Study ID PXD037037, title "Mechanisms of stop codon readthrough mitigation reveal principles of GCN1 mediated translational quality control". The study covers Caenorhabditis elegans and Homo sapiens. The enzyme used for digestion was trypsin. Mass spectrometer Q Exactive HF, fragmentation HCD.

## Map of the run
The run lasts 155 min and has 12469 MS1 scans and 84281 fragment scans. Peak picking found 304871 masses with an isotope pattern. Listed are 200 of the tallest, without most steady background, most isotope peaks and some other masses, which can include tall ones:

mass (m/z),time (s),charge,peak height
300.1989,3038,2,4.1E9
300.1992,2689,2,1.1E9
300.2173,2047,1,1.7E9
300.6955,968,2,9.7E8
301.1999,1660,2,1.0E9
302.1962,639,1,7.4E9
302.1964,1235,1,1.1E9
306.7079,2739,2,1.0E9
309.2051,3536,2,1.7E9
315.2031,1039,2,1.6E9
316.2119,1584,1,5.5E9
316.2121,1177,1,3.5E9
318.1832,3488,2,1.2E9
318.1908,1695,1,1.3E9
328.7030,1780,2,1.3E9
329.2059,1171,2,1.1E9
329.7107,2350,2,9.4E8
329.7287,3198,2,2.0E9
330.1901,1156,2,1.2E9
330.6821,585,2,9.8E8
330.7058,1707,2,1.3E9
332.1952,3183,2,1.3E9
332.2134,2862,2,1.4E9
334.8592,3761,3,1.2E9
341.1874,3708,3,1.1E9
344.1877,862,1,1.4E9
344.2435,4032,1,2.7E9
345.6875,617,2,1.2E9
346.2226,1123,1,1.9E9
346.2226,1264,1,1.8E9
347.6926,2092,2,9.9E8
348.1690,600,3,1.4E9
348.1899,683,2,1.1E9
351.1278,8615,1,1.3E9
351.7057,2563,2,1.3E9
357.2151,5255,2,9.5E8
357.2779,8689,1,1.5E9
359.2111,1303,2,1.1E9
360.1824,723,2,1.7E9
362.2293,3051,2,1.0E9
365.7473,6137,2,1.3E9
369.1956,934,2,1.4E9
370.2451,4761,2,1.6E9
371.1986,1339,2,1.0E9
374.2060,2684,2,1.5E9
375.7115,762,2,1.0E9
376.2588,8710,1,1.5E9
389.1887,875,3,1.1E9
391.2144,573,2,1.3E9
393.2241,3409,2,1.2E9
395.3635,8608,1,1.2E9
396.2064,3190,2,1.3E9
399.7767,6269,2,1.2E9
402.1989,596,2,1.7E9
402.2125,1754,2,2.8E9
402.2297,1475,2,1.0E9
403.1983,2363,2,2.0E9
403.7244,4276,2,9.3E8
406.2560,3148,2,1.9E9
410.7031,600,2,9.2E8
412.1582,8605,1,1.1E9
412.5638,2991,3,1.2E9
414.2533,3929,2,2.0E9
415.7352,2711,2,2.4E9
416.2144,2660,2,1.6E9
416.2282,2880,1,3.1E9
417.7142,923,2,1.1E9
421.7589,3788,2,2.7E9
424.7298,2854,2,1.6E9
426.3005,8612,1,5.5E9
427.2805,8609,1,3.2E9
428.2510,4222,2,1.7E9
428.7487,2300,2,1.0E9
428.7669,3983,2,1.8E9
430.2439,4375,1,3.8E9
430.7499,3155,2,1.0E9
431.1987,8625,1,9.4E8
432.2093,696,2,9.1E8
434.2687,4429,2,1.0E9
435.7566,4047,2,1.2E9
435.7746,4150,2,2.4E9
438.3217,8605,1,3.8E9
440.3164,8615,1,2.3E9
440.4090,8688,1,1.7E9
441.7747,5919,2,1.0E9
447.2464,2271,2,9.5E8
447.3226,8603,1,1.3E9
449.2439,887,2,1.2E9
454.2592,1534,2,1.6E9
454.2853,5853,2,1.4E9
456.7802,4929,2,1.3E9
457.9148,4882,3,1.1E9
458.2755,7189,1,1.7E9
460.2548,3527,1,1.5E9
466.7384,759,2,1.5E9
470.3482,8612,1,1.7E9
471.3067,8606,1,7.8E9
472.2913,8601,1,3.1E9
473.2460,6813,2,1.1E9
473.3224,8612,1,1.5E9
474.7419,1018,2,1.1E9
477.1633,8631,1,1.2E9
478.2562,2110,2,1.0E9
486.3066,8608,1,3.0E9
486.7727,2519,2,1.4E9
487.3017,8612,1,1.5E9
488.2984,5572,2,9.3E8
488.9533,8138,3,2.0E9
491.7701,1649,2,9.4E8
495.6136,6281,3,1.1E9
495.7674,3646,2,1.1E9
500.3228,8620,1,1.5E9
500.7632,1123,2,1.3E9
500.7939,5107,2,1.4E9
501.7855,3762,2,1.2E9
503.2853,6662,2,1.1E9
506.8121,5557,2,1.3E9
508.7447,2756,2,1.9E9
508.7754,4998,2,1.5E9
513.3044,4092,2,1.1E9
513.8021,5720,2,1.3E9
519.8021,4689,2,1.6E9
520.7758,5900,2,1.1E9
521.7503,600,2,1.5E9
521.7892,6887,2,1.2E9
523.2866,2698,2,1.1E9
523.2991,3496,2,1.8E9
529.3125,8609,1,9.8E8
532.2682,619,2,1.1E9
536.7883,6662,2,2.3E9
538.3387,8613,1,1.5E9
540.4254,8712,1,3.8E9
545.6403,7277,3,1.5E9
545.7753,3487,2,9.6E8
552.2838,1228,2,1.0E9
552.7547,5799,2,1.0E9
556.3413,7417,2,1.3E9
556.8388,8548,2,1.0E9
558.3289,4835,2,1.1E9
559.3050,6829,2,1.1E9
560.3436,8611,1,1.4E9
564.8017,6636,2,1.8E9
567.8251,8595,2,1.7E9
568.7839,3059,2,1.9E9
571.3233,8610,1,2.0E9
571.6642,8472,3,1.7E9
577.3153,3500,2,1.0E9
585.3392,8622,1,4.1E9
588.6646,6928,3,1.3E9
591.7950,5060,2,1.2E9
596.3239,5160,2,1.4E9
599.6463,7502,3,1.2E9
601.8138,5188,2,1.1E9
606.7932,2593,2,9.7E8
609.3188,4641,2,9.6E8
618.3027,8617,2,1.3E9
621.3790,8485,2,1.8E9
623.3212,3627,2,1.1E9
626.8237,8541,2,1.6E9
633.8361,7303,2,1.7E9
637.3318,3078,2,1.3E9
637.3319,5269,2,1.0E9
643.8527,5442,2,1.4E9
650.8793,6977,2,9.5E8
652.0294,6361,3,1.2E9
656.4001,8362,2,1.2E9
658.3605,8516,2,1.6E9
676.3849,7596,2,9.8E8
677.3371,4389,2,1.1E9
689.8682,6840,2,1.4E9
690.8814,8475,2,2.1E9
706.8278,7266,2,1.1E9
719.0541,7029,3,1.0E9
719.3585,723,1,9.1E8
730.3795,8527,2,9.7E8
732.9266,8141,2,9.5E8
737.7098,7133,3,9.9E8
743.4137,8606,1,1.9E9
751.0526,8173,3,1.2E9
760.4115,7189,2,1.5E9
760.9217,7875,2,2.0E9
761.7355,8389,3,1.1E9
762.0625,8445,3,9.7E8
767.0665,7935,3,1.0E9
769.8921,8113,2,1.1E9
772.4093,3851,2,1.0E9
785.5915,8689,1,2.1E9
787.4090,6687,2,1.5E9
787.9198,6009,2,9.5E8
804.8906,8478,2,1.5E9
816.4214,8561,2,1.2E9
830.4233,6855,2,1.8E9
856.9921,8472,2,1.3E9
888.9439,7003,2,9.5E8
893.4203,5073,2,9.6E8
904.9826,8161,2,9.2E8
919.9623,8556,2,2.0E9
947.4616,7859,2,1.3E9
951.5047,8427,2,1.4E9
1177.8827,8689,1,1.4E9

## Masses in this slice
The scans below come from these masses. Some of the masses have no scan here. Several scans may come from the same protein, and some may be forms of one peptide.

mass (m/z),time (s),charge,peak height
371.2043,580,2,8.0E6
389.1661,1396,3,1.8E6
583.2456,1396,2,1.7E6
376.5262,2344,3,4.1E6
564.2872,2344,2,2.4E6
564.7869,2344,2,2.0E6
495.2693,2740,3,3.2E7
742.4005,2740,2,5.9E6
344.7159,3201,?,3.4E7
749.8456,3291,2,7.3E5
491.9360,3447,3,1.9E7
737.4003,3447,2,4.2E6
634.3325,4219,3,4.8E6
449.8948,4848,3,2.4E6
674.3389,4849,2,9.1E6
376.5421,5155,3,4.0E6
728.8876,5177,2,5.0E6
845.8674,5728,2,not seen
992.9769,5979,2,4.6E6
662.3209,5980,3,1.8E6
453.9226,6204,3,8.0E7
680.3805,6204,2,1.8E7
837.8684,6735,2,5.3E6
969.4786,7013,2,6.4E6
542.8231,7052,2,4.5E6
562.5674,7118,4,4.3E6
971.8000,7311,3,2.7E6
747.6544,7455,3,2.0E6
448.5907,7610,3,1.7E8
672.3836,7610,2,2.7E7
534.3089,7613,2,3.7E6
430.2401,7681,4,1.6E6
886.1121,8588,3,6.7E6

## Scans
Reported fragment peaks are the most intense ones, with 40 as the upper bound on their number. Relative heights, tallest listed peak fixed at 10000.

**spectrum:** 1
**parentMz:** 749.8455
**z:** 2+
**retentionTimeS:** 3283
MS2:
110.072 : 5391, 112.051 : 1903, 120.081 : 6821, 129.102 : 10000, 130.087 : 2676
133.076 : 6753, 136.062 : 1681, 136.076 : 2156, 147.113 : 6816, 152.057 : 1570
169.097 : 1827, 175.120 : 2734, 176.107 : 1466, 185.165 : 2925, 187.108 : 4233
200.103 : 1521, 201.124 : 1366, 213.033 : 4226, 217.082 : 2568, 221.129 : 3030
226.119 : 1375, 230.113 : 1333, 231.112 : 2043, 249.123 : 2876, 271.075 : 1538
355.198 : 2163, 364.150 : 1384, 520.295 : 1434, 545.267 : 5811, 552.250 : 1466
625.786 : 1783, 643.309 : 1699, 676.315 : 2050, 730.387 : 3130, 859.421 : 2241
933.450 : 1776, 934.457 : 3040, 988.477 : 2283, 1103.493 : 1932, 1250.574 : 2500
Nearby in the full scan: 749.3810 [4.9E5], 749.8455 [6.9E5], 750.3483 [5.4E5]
Possible sequences:
#1 FTFDEEGKPEGSR (99%)
Annotation: 120.08: imm. F, 175.12: y1, 221.13: a2, 231.11: b2-H2O, 249.12: b2, 355.20: KPE internal, 364.15: TFD internal, 545.27: y5, 552.25: y10++, 625.79: y11++, 676.32: y12++, 730.39: y7, 859.42: y8, 988.48: y9, 1103.49: y10, 1250.57: y11

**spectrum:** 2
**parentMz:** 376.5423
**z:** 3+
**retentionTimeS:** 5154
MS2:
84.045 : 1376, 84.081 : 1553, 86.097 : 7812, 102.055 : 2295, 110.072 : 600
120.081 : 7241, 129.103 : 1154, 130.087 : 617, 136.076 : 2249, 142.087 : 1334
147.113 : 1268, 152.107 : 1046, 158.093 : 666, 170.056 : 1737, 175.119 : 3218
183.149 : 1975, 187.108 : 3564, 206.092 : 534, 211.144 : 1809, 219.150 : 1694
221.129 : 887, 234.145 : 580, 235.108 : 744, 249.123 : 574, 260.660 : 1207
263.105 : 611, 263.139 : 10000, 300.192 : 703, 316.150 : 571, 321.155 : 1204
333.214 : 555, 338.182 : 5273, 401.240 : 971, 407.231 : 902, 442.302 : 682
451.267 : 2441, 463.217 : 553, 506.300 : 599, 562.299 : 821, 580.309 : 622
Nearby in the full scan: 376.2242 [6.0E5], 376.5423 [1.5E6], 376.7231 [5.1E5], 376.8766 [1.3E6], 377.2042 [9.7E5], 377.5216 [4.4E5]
Possible sequences:
#1 IK(cm)TFEIYR (75%)
Annotation: 84.05: imm. E-H2O, 86.10: imm. L/I, 102.06: imm. E, 120.08: imm. F, 136.08: imm. Y, 142.09: b2-NH3++, 158.09: y1-NH3, 175.12: y1, 221.13: TF-CO internal, 249.12: TF internal, 300.19: b2, 321.16: y2-NH3, 338.18: y2, 401.24: b3, 451.27: y3, 562.30: y4-H2O, 580.31: y4

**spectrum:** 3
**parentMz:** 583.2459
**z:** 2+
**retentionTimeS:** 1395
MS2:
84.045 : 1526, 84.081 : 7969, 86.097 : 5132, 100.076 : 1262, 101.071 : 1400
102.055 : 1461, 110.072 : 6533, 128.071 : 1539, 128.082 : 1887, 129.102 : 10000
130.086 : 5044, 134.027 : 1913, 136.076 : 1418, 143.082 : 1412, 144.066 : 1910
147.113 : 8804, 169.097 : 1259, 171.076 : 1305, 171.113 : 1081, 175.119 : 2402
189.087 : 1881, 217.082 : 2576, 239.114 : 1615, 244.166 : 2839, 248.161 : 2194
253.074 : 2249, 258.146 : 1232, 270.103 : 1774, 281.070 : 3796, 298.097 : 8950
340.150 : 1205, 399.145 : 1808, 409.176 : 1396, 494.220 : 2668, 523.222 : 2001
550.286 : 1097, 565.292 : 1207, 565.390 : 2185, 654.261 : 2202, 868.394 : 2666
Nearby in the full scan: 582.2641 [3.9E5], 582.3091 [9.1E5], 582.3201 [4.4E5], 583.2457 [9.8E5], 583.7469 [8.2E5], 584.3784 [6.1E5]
Possible sequences:
#1 C(cam)HTIMN(deam)C(cam)TK (85%)
Annotation: 84.08: imm. K-NH3, 86.10: imm. L/I, 110.07: imm. H, 129.10: y1-H2O, 130.09: y1-NH3, 147.11: y1, 239.11: HT internal, 248.16: y2, 270.10: a2, 298.10: b2, 399.15: b3, 494.22: b4-H2O, 523.22: y4, 654.26: y5, 868.39: y7

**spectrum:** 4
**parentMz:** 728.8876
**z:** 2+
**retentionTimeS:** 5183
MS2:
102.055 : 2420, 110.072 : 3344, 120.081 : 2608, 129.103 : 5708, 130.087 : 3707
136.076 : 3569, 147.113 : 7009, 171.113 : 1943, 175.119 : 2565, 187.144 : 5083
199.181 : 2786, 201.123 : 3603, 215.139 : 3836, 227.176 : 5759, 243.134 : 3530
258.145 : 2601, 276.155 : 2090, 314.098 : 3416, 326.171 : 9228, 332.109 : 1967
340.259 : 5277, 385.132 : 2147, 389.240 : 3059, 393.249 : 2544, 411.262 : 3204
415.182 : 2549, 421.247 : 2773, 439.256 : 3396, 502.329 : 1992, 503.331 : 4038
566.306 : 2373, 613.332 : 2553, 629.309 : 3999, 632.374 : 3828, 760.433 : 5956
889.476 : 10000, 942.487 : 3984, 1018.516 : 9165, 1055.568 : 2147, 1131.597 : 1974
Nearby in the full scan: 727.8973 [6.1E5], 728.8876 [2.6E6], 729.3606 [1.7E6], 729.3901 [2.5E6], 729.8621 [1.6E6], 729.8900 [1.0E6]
Possible sequences:
#1 (pyro)-QLTLEEQESLRK (99%)
Annotation: 102.06: imm. E, 129.10: y1-H2O, 130.09: y1-NH3, 147.11: y1, 187.14: LT-CO internal, 201.12: SL internal, 215.14: LT internal, 243.13: LE internal, 326.17: b3, 411.26: a4, 421.25: b4-H2O, 439.26: b4, 503.33: y4, 566.31: y9++, 632.37: y5, 760.43: y6, 889.48: y7, 1018.52: y8, 1131.60: y9
Another precursor seems to contribute: ESDALDTLHDTIK/2 at m/z 729.36, with 332.11: b3, 613.33: y5, 942.49: y8, 1055.57: y9

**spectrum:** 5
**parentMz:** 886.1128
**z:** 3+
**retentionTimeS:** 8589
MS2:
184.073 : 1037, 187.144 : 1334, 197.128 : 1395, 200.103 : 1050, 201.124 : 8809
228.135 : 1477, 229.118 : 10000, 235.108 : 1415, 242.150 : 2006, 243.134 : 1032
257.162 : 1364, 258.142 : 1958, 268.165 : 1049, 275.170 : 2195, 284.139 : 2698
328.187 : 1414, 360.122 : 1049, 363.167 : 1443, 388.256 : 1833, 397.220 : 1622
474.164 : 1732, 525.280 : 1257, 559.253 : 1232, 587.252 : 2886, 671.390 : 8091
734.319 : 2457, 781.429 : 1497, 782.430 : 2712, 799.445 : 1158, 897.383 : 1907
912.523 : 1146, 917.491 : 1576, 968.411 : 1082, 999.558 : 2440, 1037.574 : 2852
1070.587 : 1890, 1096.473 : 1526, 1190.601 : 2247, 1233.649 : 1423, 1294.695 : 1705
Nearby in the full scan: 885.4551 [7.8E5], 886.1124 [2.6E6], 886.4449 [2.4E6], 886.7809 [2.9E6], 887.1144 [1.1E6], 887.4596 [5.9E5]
Possible sequences:
#1 DLVPDM(ox)NLFYAQYASIQPWIQK (90%)
Annotation: 197.13: VP internal, 200.10: AQ internal, 201.12: a2, 228.14: NL internal, 229.12: b2, 235.11: YA internal, 242.15: IQ internal, 257.16: y2-H2O, 258.14: y2-NH3, 275.17: y2, 284.14: PW internal, 328.19: b3, 360.12: PDM(ox) internal, 363.17: YAQ internal, 388.26: y3, 397.22: PWI internal, 474.16: PDM(ox)N internal, 525.28: IQPW internal, 587.25: PDM(ox)NL internal, 671.39: y5, 734.32: PDM(ox)NLF internal, 782.43: y6-NH3, 799.45: y6, 912.52: y7, 999.56: y8, 1070.59: y9, 1233.65: y10

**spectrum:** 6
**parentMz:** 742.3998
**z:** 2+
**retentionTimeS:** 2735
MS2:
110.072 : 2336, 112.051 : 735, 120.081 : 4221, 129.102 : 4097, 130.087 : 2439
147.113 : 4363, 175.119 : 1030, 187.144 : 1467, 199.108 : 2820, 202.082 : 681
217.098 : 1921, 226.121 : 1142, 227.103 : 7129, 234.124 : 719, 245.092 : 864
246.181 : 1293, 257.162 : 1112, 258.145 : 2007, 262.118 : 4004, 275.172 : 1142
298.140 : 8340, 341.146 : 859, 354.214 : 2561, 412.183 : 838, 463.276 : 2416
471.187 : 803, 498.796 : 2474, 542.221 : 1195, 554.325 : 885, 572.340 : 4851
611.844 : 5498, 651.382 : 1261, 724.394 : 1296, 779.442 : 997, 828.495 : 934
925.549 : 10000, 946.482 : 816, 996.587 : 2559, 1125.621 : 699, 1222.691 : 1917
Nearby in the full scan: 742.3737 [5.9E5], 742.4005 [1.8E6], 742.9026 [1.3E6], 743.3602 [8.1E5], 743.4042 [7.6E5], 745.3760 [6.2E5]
Possible sequences:
#1 FNPEAPGAKPTVQK (99%)
Annotation: 120.08: imm. F, 129.10: y1-H2O, 130.09: y1-NH3, 147.11: y1, 199.11: PT internal, 226.12: APG internal, 227.10: PE internal, 234.12: a2, 245.09: b2-NH3, 257.16: y2-H2O, 258.15: y2-NH3, 262.12: b2, 275.17: y2, 298.14: PEA internal, 341.15: NPE internal, 354.21: PGAK internal, 412.18: NPEA internal, 463.28: y9++, 471.19: b4-NH3, 498.80: y10++, 542.22: b5-NH3, 554.33: y5-H2O, 572.34: y5, 611.84: y12++, 828.50: y8, 925.55: y9, 996.59: y10, 1125.62: y11, 1222.69: y12

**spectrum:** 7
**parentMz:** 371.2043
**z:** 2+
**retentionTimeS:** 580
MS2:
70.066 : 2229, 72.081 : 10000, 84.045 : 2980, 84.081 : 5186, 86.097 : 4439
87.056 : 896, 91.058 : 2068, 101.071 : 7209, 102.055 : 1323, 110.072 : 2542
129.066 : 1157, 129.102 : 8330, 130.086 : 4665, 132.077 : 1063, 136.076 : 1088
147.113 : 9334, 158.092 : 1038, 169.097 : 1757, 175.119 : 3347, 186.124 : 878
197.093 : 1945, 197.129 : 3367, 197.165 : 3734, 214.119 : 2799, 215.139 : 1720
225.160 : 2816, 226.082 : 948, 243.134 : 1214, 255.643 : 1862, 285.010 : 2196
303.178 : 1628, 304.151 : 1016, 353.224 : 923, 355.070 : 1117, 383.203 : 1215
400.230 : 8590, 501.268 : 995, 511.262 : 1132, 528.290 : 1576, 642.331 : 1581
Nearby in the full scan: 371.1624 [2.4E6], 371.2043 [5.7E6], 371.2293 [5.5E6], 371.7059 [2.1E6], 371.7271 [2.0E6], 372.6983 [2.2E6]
Possible sequences:
#1 VNQPGAR (99%)
Annotation: 70.07: imm. P, 72.08: imm. V, 84.05: imm. Q-NH3, 87.06: imm. N, 101.07: imm. Q, 158.09: y1-NH3, 175.12: y1, 186.12: a2, 197.09: b2-NH3, 214.12: b2, 303.18: y3, 383.20: y4-NH3, 400.23: y4, 511.26: y5-NH3, 528.29: y5, 642.33: y6

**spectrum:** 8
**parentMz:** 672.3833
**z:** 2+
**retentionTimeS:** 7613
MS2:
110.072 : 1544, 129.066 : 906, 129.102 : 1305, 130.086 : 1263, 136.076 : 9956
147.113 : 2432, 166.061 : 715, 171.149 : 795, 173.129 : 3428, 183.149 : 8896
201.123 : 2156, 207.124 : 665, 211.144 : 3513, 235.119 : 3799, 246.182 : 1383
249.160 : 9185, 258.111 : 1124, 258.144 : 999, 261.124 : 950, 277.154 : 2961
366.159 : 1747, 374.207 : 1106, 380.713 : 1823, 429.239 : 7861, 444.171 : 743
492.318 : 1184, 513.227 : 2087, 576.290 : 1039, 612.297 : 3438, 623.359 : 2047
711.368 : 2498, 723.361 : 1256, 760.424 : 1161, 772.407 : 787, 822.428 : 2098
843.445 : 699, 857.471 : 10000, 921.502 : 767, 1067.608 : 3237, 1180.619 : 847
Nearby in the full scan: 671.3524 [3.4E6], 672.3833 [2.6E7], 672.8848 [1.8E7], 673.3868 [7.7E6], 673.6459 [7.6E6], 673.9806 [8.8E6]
Possible sequences:
#1 IYPLPHMFVVK (99%)
Annotation: 110.07: imm. H, 129.10: y1-H2O, 130.09: y1-NH3, 136.08: imm. Y, 147.11: y1, 183.15: PL-CO internal, 207.12: PH-CO internal, 211.14: PL internal, 235.12: PH internal, 246.18: y2, 249.16: a2, 261.12: YP internal, 277.15: b2, 366.16: PHM internal, 374.21: b3, 380.71: y6++, 429.24: y7++, 492.32: y4, 513.23: PHMF internal, 612.30: PHMFV internal, 623.36: y5, 711.37: PHMFVV internal, 723.36: PLPHMF internal, 760.42: y6, 857.47: y7, 1067.61: y9

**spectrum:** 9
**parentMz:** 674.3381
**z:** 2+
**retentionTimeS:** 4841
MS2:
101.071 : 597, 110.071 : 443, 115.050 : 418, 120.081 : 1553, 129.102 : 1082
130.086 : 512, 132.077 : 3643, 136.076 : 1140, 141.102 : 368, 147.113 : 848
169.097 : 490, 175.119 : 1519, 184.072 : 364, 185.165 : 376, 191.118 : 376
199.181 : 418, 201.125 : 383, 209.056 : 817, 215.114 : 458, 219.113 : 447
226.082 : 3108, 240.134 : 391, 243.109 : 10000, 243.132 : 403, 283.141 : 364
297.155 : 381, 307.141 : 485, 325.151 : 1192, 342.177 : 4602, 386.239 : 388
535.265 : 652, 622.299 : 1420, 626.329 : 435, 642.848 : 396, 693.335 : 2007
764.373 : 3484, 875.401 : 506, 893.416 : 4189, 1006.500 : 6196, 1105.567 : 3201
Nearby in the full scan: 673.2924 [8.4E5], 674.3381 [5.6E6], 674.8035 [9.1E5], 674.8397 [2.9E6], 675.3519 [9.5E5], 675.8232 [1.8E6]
Possible sequences:
#1 NQVLEAASSC(cam)LR (99%)
Annotation: 101.07: imm. Q, 175.12: y1, 215.11: a2, 226.08: b2-NH3, 243.11: b2, 243.13: LE internal, 325.15: b3-NH3, 342.18: b3, 535.27: y4, 622.30: y5, 693.34: y6, 764.37: y7, 875.40: y8-H2O, 893.42: y8, 1006.50: y9, 1105.57: y10

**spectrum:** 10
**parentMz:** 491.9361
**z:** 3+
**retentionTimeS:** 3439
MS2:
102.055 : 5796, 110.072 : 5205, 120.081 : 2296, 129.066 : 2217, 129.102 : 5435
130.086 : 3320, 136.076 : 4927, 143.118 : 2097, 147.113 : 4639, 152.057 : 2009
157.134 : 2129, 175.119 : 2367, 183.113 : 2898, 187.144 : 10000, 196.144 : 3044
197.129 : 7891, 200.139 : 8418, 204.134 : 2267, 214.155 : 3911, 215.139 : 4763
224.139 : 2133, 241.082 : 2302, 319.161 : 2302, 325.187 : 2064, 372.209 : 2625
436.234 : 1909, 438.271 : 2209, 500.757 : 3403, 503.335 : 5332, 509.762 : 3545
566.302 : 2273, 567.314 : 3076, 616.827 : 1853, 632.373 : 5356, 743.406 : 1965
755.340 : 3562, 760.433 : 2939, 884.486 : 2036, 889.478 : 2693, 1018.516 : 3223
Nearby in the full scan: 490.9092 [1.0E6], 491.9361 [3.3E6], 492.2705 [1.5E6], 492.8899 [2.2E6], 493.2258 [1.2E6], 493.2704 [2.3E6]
Against scan 4, the neutral mass is about 17.03 Da heavier. Shared peaks include that scan's y1, y4, y5, y6, y7, y8 and y9++.
Possible sequences:
#1 QLTLEEQESLRK (99%)
Annotation: 102.06: imm. E, 129.10: y1-H2O, 130.09: y1-NH3, 147.11: y1, 187.14: LT-CO internal, 197.13: LT-H2O internal, 200.14: y3-NH3++, 214.16: a2, 215.14: LT internal, 224.14: b2-H2O, 325.19: b3-H2O, 372.21: y6-NH3++, 436.23: y7-H2O++, 438.27: b4-H2O, 500.76: y8-H2O++, 503.34: y4, 509.76: y8++, 566.30: y9++, 567.31: b5-H2O, 616.83: y10++, 632.37: y5, 743.41: y6-NH3, 760.43: y6, 889.48: y7, 1018.52: y8

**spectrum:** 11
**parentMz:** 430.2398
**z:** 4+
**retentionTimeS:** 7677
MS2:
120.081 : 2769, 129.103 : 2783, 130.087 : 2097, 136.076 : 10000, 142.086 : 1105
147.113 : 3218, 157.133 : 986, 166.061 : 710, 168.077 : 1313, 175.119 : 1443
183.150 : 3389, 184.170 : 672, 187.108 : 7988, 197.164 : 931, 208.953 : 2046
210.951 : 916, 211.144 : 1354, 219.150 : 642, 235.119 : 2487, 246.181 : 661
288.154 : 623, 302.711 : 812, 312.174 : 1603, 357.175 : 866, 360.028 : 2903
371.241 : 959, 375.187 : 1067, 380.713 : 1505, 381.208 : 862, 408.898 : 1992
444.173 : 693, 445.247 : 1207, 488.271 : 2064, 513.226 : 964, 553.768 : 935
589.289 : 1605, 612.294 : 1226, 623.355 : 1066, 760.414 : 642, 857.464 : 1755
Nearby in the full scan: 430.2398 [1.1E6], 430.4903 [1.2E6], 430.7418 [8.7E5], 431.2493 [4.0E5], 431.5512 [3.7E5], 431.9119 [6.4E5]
Compared with scan 8, the neutral mass is about 374.18 Da heavier. Recurring here: that scan's y1, y2, y5, y6, y6++ and y7.
Possible sequences:
#1 STK(cm)IYPLPHMFVVK (70%)
Annotation: 120.08: imm. F, 129.10: y1-H2O, 130.09: y1-NH3, 136.08: imm. Y, 147.11: y1, 246.18: y2, 357.18: b3-H2O, 375.19: b3, 380.71: y6++, 488.27: b4, 513.23: PHMF internal, 612.29: PHMFV internal, 623.36: y5, 760.41: y6, 857.46: y7

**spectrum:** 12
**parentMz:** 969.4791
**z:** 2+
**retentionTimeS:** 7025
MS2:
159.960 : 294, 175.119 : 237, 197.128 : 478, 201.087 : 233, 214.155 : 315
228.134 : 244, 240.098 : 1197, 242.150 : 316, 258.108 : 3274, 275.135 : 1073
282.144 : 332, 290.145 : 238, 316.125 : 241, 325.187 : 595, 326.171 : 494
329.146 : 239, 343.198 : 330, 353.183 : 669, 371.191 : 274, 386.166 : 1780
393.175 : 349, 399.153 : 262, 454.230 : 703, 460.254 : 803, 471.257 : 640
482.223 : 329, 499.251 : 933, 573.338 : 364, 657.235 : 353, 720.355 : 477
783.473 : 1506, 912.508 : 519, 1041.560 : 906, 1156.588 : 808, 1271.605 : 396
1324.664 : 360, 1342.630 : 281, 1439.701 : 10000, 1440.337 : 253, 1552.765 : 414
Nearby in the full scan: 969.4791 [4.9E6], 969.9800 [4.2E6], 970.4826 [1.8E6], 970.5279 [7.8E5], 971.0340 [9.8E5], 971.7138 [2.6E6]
Possible sequences:
#1 GAEQIPADDEEPIIGIRD (99%)
Annotation: 201.09: AE internal, 214.16: QI-CO internal, 240.10: b3-H2O, 242.15: QI internal, 258.11: b3, 290.15: y2, 329.15: AEQ internal, 353.18: EQI-H2O internal, 371.19: EQI internal, 386.17: b4, 399.15: PADD internal, 460.25: y4, 471.26: a5, 482.22: b5-NH3, 499.25: b5, 573.34: y5, 657.24: PADDEE internal, 720.36: y13++, 783.47: y7, 912.51: y8, 1041.56: y9, 1156.59: y10, 1271.61: y11, 1439.70: y13

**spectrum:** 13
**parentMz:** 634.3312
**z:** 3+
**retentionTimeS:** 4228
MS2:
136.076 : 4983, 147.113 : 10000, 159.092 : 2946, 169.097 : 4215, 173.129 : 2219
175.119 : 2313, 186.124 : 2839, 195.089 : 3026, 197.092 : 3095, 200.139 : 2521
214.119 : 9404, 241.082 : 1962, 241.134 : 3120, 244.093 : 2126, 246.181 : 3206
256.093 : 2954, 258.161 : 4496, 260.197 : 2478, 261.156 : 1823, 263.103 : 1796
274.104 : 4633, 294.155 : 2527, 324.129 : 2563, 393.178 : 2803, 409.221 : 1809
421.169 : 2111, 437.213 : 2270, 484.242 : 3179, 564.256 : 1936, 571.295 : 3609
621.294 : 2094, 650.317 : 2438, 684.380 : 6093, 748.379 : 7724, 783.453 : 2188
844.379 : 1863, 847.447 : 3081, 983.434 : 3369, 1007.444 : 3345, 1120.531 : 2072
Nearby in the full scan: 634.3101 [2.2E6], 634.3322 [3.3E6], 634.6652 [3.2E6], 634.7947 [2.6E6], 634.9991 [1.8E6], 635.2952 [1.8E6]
Possible sequences: none found

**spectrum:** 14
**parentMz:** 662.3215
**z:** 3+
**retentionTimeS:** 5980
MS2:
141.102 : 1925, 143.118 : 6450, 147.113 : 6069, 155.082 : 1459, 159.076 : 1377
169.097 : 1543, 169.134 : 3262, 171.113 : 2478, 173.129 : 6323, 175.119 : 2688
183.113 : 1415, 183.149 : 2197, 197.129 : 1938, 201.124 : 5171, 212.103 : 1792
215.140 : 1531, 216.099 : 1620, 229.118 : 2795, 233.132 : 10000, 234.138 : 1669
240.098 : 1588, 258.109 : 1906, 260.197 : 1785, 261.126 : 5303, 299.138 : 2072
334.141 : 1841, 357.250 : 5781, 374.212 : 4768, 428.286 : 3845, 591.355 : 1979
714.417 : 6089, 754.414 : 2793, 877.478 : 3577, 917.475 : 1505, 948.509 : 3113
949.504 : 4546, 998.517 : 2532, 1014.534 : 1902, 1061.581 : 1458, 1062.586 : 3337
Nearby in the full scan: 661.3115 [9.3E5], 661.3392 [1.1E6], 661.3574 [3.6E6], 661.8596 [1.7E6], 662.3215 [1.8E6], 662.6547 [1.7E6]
Possible sequences:
#1 GINDQASNNGPYYYAPIK (99%)
Annotation: 143.12: a2, 147.11: y1, 171.11: b2, 260.20: y2, 357.25: y3, 428.29: y4, 591.36: y5, 754.41: y6, 917.48: y7, 1014.53: y8

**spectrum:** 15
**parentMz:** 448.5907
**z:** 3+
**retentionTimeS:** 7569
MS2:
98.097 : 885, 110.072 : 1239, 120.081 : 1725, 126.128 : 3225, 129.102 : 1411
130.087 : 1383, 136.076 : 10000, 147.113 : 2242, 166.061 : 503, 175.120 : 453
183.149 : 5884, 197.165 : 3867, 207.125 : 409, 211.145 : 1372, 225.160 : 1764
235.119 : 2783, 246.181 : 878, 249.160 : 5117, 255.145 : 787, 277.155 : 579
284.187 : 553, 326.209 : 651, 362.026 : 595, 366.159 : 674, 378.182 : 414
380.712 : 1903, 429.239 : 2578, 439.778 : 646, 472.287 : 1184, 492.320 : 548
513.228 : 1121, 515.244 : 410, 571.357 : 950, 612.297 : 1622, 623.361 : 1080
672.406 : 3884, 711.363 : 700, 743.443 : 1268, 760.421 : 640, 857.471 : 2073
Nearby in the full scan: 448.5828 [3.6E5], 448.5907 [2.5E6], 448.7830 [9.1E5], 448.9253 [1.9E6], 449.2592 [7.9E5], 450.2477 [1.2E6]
Same neutral mass as scan 8, at another charge. The peaks in common include scan 8's y1, y2, y4, y5, y6, y6++, y7 and y7++.
Possible sequences:
#1 IYPLPHMFVVK (99%)
Annotation: 110.07: imm. H, 120.08: imm. F, 129.10: y1-H2O, 130.09: y1-NH3, 136.08: imm. Y, 147.11: y1, 183.15: PL-CO internal, 207.13: PH-CO internal, 211.15: PL internal, 235.12: PH internal, 246.18: y2, 249.16: a2, 277.16: b2, 366.16: PHM internal, 378.18: MFV internal, 380.71: y6++, 429.24: y7++, 492.32: y4, 513.23: PHMF internal, 515.24: HMFV internal, 612.30: PHMFV internal, 623.36: y5, 711.36: PHMFVV internal, 760.42: y6, 857.47: y7

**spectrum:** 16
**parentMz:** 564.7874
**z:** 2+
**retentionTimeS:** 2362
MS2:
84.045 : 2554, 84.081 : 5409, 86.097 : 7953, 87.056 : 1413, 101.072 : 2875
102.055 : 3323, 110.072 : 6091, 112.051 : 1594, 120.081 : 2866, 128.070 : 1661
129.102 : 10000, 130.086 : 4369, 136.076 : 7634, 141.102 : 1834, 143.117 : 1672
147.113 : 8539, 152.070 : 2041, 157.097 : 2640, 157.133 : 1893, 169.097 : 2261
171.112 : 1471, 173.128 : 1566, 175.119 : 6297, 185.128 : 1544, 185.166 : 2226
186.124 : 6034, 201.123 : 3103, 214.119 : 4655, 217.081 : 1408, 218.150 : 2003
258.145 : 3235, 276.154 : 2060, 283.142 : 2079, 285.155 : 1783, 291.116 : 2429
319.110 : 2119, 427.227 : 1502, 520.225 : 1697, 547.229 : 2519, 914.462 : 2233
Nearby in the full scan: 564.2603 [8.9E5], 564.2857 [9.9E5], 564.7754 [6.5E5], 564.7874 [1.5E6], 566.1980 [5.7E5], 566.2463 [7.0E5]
Possible sequences: unidentified

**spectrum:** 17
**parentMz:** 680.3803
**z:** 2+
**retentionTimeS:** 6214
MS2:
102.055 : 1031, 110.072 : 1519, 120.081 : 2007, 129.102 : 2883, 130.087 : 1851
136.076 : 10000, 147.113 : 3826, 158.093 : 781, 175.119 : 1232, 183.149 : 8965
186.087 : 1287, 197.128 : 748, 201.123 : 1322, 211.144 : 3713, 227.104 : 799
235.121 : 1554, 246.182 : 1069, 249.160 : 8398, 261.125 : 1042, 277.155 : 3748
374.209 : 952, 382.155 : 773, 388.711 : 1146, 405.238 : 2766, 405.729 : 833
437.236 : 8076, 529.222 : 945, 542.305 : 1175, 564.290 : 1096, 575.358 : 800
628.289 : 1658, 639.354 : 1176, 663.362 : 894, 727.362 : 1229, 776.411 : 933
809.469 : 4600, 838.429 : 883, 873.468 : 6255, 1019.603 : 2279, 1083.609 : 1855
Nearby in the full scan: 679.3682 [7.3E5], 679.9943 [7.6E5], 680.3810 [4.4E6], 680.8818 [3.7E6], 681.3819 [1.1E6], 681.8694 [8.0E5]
Against scan 8, the neutral mass is about 15.99 Da heavier. Recurring here: scan 8's b2, b3, y1 and y2. Shifted by that mass, divided by the ion's charge: scan 8's y5 to 639.35, y6 to 776.41, y6++ to 388.71, y7 to 873.47, y7++ to 437.24.
Possible sequences:
#1 IYPLPHM(ox)FVVK (99%)
Annotation: 110.07: imm. H, 120.08: imm. F, 129.10: y1-H2O, 130.09: y1-NH3, 136.08: imm. Y, 147.11: y1, 183.15: PL-CO internal, 211.14: PL internal, 235.12: PH internal, 246.18: y2, 249.16: a2, 261.13: YP internal, 277.16: b2, 374.21: b3, 382.16: PHM(ox) internal, 388.71: y6++, 405.24: y7-CH4SO++, 437.24: y7++, 529.22: PHM(ox)F internal, 542.31: y9++, 575.36: y5-CH4SO, 628.29: PHM(ox)FV internal, 639.35: y5, 727.36: PHM(ox)FVV internal, 776.41: y6, 809.47: y7-CH4SO, 873.47: y7, 1019.60: y9-CH4SO, 1083.61: y9

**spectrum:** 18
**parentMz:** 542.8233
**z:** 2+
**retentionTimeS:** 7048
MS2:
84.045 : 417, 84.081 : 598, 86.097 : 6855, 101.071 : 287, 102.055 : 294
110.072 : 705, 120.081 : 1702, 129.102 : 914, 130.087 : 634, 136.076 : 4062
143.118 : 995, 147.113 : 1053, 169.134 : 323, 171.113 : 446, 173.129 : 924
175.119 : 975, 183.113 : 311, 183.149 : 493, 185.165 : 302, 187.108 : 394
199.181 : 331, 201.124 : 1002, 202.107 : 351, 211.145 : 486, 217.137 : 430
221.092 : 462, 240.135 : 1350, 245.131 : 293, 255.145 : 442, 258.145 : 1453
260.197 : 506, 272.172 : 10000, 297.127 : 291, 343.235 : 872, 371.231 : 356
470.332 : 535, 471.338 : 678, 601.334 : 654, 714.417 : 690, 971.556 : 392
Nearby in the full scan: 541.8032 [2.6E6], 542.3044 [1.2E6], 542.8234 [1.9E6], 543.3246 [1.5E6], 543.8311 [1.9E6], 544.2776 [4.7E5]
Possible sequences:
#1 LSGLLTLDPR (99%)
Annotation: 86.10: imm. L/I, 143.12: GL-CO internal, 171.11: GL internal, 173.13: a2, 175.12: y1, 183.11: b2-H2O, 201.12: b2, 240.14: b3-H2O, 255.15: y2-NH3, 258.15: b3, 272.17: y2, 343.24: a4, 371.23: b4, 601.33: y5, 714.42: y6, 971.56: y9

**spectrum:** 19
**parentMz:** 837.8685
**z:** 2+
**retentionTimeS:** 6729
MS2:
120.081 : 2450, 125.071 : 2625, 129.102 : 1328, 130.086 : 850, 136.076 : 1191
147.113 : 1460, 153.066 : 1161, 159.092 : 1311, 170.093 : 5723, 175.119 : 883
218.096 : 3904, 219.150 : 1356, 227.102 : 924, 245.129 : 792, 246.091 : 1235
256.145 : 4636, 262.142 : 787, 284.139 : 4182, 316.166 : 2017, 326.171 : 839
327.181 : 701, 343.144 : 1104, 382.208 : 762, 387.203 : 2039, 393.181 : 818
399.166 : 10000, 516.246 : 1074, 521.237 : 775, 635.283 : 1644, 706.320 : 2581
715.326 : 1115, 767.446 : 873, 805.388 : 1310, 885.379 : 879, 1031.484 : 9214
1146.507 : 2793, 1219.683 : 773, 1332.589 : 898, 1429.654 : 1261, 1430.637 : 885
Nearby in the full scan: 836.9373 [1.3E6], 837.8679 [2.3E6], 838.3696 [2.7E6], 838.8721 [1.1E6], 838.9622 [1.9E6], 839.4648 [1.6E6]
Possible sequences:
#1 NMPWDPEVANQMDK (99%)
Annotation: 129.10: y1-H2O, 130.09: y1-NH3, 147.11: y1, 159.09: imm. W, 218.10: a2, 227.10: PE internal, 246.09: b2, 256.15: PW-CO internal, 262.14: y2, 284.14: PW internal, 326.17: PEV internal, 343.14: b3, 393.18: y3, 399.17: PWD internal, 516.25: y9++, 521.24: y4, 635.28: y5, 706.32: y6, 715.33: y12++, 805.39: y7, 1031.48: y9, 1146.51: y10, 1332.59: y11, 1429.65: y12

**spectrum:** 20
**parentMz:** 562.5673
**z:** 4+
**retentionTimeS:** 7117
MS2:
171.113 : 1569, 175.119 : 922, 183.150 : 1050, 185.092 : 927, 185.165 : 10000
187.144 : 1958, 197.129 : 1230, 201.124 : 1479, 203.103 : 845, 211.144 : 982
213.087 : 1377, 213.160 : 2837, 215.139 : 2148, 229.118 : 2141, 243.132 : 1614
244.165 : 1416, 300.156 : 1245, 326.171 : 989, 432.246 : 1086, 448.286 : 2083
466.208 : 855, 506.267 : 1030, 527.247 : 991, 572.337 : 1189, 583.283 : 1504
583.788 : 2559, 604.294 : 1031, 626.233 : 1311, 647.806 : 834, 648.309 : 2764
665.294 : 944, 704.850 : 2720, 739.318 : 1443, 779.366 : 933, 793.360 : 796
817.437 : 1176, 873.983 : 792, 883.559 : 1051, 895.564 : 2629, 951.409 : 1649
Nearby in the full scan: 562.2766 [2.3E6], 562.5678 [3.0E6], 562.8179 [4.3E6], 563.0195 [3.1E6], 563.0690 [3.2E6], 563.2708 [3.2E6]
Possible sequences: not identified

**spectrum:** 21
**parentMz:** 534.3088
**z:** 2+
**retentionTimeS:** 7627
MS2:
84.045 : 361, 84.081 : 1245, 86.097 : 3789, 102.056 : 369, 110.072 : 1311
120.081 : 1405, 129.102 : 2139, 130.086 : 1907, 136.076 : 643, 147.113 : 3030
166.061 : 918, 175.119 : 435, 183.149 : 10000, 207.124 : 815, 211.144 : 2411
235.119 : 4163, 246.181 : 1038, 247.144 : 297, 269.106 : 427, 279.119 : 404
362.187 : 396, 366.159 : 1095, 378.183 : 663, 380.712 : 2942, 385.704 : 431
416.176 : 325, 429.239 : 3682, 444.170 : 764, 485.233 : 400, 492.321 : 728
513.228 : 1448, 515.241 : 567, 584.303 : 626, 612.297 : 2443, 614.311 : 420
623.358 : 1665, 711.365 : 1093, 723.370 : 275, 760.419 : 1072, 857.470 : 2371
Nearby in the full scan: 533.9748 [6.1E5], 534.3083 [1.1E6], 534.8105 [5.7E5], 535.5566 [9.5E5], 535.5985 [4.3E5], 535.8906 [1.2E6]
Against scan 15, this peptide measures about 276.15 Da lighter. Recurring here: scan 15's y1, y2, y4, y5, y6, y6++, y7 and y7++.
Possible sequences:
#1 PLPHMFVVK (99%)
Annotation: 84.08: imm. K-NH3, 86.10: imm. L/I, 110.07: imm. H, 120.08: imm. F, 129.10: y1-H2O, 130.09: y1-NH3, 147.11: y1, 183.15: a2, 207.12: PH-CO internal, 211.14: b2, 235.12: PH internal, 246.18: y2, 247.14: FV internal, 269.11: HM internal, 362.19: b6++, 366.16: PHM internal, 378.18: MFV internal, 380.71: y6++, 416.18: HMF internal, 429.24: y7++, 492.32: y4, 513.23: PHMF internal, 515.24: HMFV internal, 612.30: PHMFV internal, 623.36: y5, 711.37: PHMFVV internal, 723.37: b6, 760.42: y6, 857.47: y7

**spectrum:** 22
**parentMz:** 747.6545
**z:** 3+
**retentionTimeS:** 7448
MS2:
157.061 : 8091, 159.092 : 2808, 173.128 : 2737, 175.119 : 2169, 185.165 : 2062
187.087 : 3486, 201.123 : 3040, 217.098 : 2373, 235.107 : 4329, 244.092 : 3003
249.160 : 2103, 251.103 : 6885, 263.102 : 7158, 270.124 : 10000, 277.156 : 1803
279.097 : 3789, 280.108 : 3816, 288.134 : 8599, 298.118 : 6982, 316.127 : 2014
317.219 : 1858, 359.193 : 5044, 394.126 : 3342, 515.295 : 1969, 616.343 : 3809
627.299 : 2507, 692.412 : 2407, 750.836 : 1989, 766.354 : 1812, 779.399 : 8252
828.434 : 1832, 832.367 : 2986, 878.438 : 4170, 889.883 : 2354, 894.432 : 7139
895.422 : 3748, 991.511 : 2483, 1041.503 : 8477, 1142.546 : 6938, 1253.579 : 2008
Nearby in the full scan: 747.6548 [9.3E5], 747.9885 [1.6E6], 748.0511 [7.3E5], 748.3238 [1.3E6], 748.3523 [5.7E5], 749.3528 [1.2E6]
Possible sequences:
#1 EWFDYDDQTFDYTRPDK (99%)
Annotation: 159.09: imm. W, 235.11: FD-CO internal, 244.09: DQ internal, 251.10: DY-CO internal, 263.10: FD internal, 279.10: DY internal, 288.13: a2, 298.12: b2-H2O, 316.13: b2, 359.19: y3, 394.13: DYD internal, 515.30: y4, 616.34: y5, 627.30: y10-NH3++, 750.84: y12++, 779.40: y6, 832.37: y13++, 889.88: y14++, 894.43: y7, 1041.50: y8, 1142.55: y9, 1253.58: y10-NH3

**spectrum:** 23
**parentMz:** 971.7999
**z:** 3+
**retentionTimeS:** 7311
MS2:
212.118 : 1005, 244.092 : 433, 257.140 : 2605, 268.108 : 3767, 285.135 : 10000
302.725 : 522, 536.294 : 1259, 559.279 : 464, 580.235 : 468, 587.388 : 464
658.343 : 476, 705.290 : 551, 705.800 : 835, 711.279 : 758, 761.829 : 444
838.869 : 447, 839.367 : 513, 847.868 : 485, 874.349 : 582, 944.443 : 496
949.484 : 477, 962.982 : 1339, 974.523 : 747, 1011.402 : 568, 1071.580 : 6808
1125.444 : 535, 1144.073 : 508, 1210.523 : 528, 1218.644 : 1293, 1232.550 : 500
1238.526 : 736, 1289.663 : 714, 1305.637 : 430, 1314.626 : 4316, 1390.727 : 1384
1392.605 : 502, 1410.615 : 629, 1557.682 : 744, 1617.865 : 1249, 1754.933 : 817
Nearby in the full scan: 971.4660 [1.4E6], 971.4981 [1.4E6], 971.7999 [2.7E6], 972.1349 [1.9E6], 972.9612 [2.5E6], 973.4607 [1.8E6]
Possible sequences:
#1 FHPEDTHMYHGGITAFPGSGGEVLSLR isolated at M+1 (90%)
Annotation: 244.09: GGE internal, 257.14: a2, 285.14: b2, 536.29: y11++, 580.24: PEDTH internal, 587.39: y5, 705.29: b12++, 711.28: PEDTHM internal, 761.83: b13++, 838.87: b15-H2O++, 839.37: b15-H2O++ isotope, 847.87: b15++, 974.52: y10, 1071.58: y11, 1144.07: y22++, 1218.64: y12, 1289.66: y13, 1305.64: y25-H2O++, 1314.63: y25++, 1390.73: y14, 1617.87: y17, 1754.93: y18

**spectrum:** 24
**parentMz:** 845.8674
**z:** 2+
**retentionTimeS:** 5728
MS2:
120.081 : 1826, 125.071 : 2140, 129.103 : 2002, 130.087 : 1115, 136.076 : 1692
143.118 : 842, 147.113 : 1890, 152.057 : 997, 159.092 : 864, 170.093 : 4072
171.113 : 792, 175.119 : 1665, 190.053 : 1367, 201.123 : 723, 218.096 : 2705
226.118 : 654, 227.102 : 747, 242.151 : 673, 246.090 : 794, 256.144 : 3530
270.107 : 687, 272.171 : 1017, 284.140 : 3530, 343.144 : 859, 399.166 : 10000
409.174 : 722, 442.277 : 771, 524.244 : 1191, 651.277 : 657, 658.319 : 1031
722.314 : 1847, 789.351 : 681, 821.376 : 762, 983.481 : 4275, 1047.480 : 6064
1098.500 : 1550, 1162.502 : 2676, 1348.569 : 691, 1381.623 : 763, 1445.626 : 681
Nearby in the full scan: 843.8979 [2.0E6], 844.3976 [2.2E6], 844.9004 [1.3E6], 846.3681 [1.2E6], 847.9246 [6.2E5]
Relative to scan 19, this peptide measures about 16.00 Da heavier. The peaks in common include that scan's b2, b3 and y1. Shifted by that mass: that scan's y3 to 409.17, y5 to 651.28, y6 to 722.31, y7 to 821.38, y9 to 1047.48.
Possible sequences:
#1 NMPWDPEVANQM(ox)DK (99%)
Annotation: 129.10: y1-H2O, 130.09: y1-NH3, 147.11: y1, 159.09: imm. W, 218.10: a2, 246.09: b2, 343.14: b3, 399.17: PWD internal, 409.17: y3, 524.24: y9++, 651.28: y5, 658.32: y6-CH4SO, 722.31: y6, 821.38: y7, 983.48: y9-CH4SO, 1047.48: y9, 1098.50: y10-CH4SO, 1162.50: y10, 1445.63: y12

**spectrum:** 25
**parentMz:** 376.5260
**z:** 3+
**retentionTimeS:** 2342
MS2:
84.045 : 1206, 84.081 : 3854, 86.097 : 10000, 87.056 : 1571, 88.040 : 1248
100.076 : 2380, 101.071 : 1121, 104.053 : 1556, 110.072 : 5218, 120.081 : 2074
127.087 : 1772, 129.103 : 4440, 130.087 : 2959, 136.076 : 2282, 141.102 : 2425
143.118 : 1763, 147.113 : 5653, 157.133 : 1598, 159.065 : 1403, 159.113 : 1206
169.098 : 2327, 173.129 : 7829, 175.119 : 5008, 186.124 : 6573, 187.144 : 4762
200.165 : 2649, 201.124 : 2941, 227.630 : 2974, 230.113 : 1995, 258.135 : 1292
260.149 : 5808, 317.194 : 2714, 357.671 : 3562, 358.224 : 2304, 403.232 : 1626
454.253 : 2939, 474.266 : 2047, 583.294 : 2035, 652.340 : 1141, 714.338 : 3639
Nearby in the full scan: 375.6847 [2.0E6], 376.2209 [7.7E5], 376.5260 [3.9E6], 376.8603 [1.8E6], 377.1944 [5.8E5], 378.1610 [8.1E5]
Possible sequences:
#1 NVSIMEHAAR (99%)
Annotation: 84.05: imm. E-H2O, 86.10: imm. L/I, 87.06: a1, 104.05: imm. M, 110.07: imm. H, 175.12: y1, 186.12: a2, 227.63: y4++, 317.19: y3, 357.67: y6++, 454.25: y4, 583.29: y5, 714.34: y6

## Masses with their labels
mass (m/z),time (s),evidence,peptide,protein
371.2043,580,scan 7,VNQPGAR,mrps-9
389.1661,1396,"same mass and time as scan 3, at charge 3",C(cam)HTIMN(deam)C(cam)TK,sdhb-1
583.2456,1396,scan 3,C(cam)HTIMN(deam)C(cam)TK,sdhb-1
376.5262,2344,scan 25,NVSIMEHAAR,mrpl-50
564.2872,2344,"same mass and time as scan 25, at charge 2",NVSIMEHAAR,mrpl-50
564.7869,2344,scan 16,unlabelled,-
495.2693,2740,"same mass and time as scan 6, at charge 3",FNPEAPGAKPTVQK,sdhb-1
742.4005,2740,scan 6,FNPEAPGAKPTVQK,sdhb-1
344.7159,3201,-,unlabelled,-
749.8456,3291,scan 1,FTFDEEGKPEGSR,mrps-9
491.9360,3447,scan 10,QLTLEEQESLRK,mrpl-50
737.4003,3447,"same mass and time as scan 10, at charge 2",QLTLEEQESLRK,mrpl-50
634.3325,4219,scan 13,unlabelled,-
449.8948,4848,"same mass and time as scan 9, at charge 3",NQVLEAASSC(cam)LR,mrpl-50
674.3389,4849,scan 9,NQVLEAASSC(cam)LR,mrpl-50
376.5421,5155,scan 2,IK(cm)TFEIYR (uncertain),"sdhb-1, if the peptide is right"
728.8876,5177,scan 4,(pyro)-QLTLEEQESLRK,mrpl-50
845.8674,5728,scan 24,NMPWDPEVANQM(ox)DK,mrpl-50
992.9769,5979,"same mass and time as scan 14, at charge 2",GINDQASNNGPYYYAPIK,cpi-2
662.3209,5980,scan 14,GINDQASNNGPYYYAPIK,cpi-2
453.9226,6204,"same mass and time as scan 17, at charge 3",IYPLPHM(ox)FVVK,sdhb-1
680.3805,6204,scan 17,IYPLPHM(ox)FVVK,sdhb-1
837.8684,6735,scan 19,NMPWDPEVANQMDK,mrpl-50
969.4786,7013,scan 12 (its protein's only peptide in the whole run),GAEQIPADDEEPIIGIRD,sid-5 (rests on one peptide)
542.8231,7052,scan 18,LSGLLTLDPR,mrps-9
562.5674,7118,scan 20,unlabelled,-
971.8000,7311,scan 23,FHPEDTHMYHGGITAFPGSGGEVLSLR isolated at M+1,mrpl-50
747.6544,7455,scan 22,EWFDYDDQTFDYTRPDK,mrpl-50
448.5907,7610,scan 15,IYPLPHMFVVK,sdhb-1
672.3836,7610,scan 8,IYPLPHMFVVK,sdhb-1
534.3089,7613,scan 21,PLPHMFVVK,sdhb-1
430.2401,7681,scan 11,STK(cm)IYPLPHMFVVK (uncertain),"sdhb-1, if the peptide is right"
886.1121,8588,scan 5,DLVPDM(ox)NLFYAQYASIQPWIQK,sdhb-1

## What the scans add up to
- Scans 1, 7 and 18: 3 peptides of Small ribosomal subunit protein uS9m (mrps-9, P34388). These scans cover residues 113-125, 362-371 and 378-384 of its 392 residues.
- Scans 3, 5, 6, 8, 15, 17 and 21: 5 peptides of Succinate dehydrogenase [ubiquinone] iron-sulfur subunit, mitochondrial (sdhb-1, Q09545). These scans cover residues 61-74, 141-173 and 257-265 of its 298 residues. Scans 2 and 11 may belong here too.
- Scans 4, 9, 10, 19, 22, 23, 24 and 25: 6 peptides of Large ribosomal subunit protein mL50 (mrpl-50, Q22623). These scans cover residues 31-42, 100-111, 188-224 and 237-267 of its 285 residues.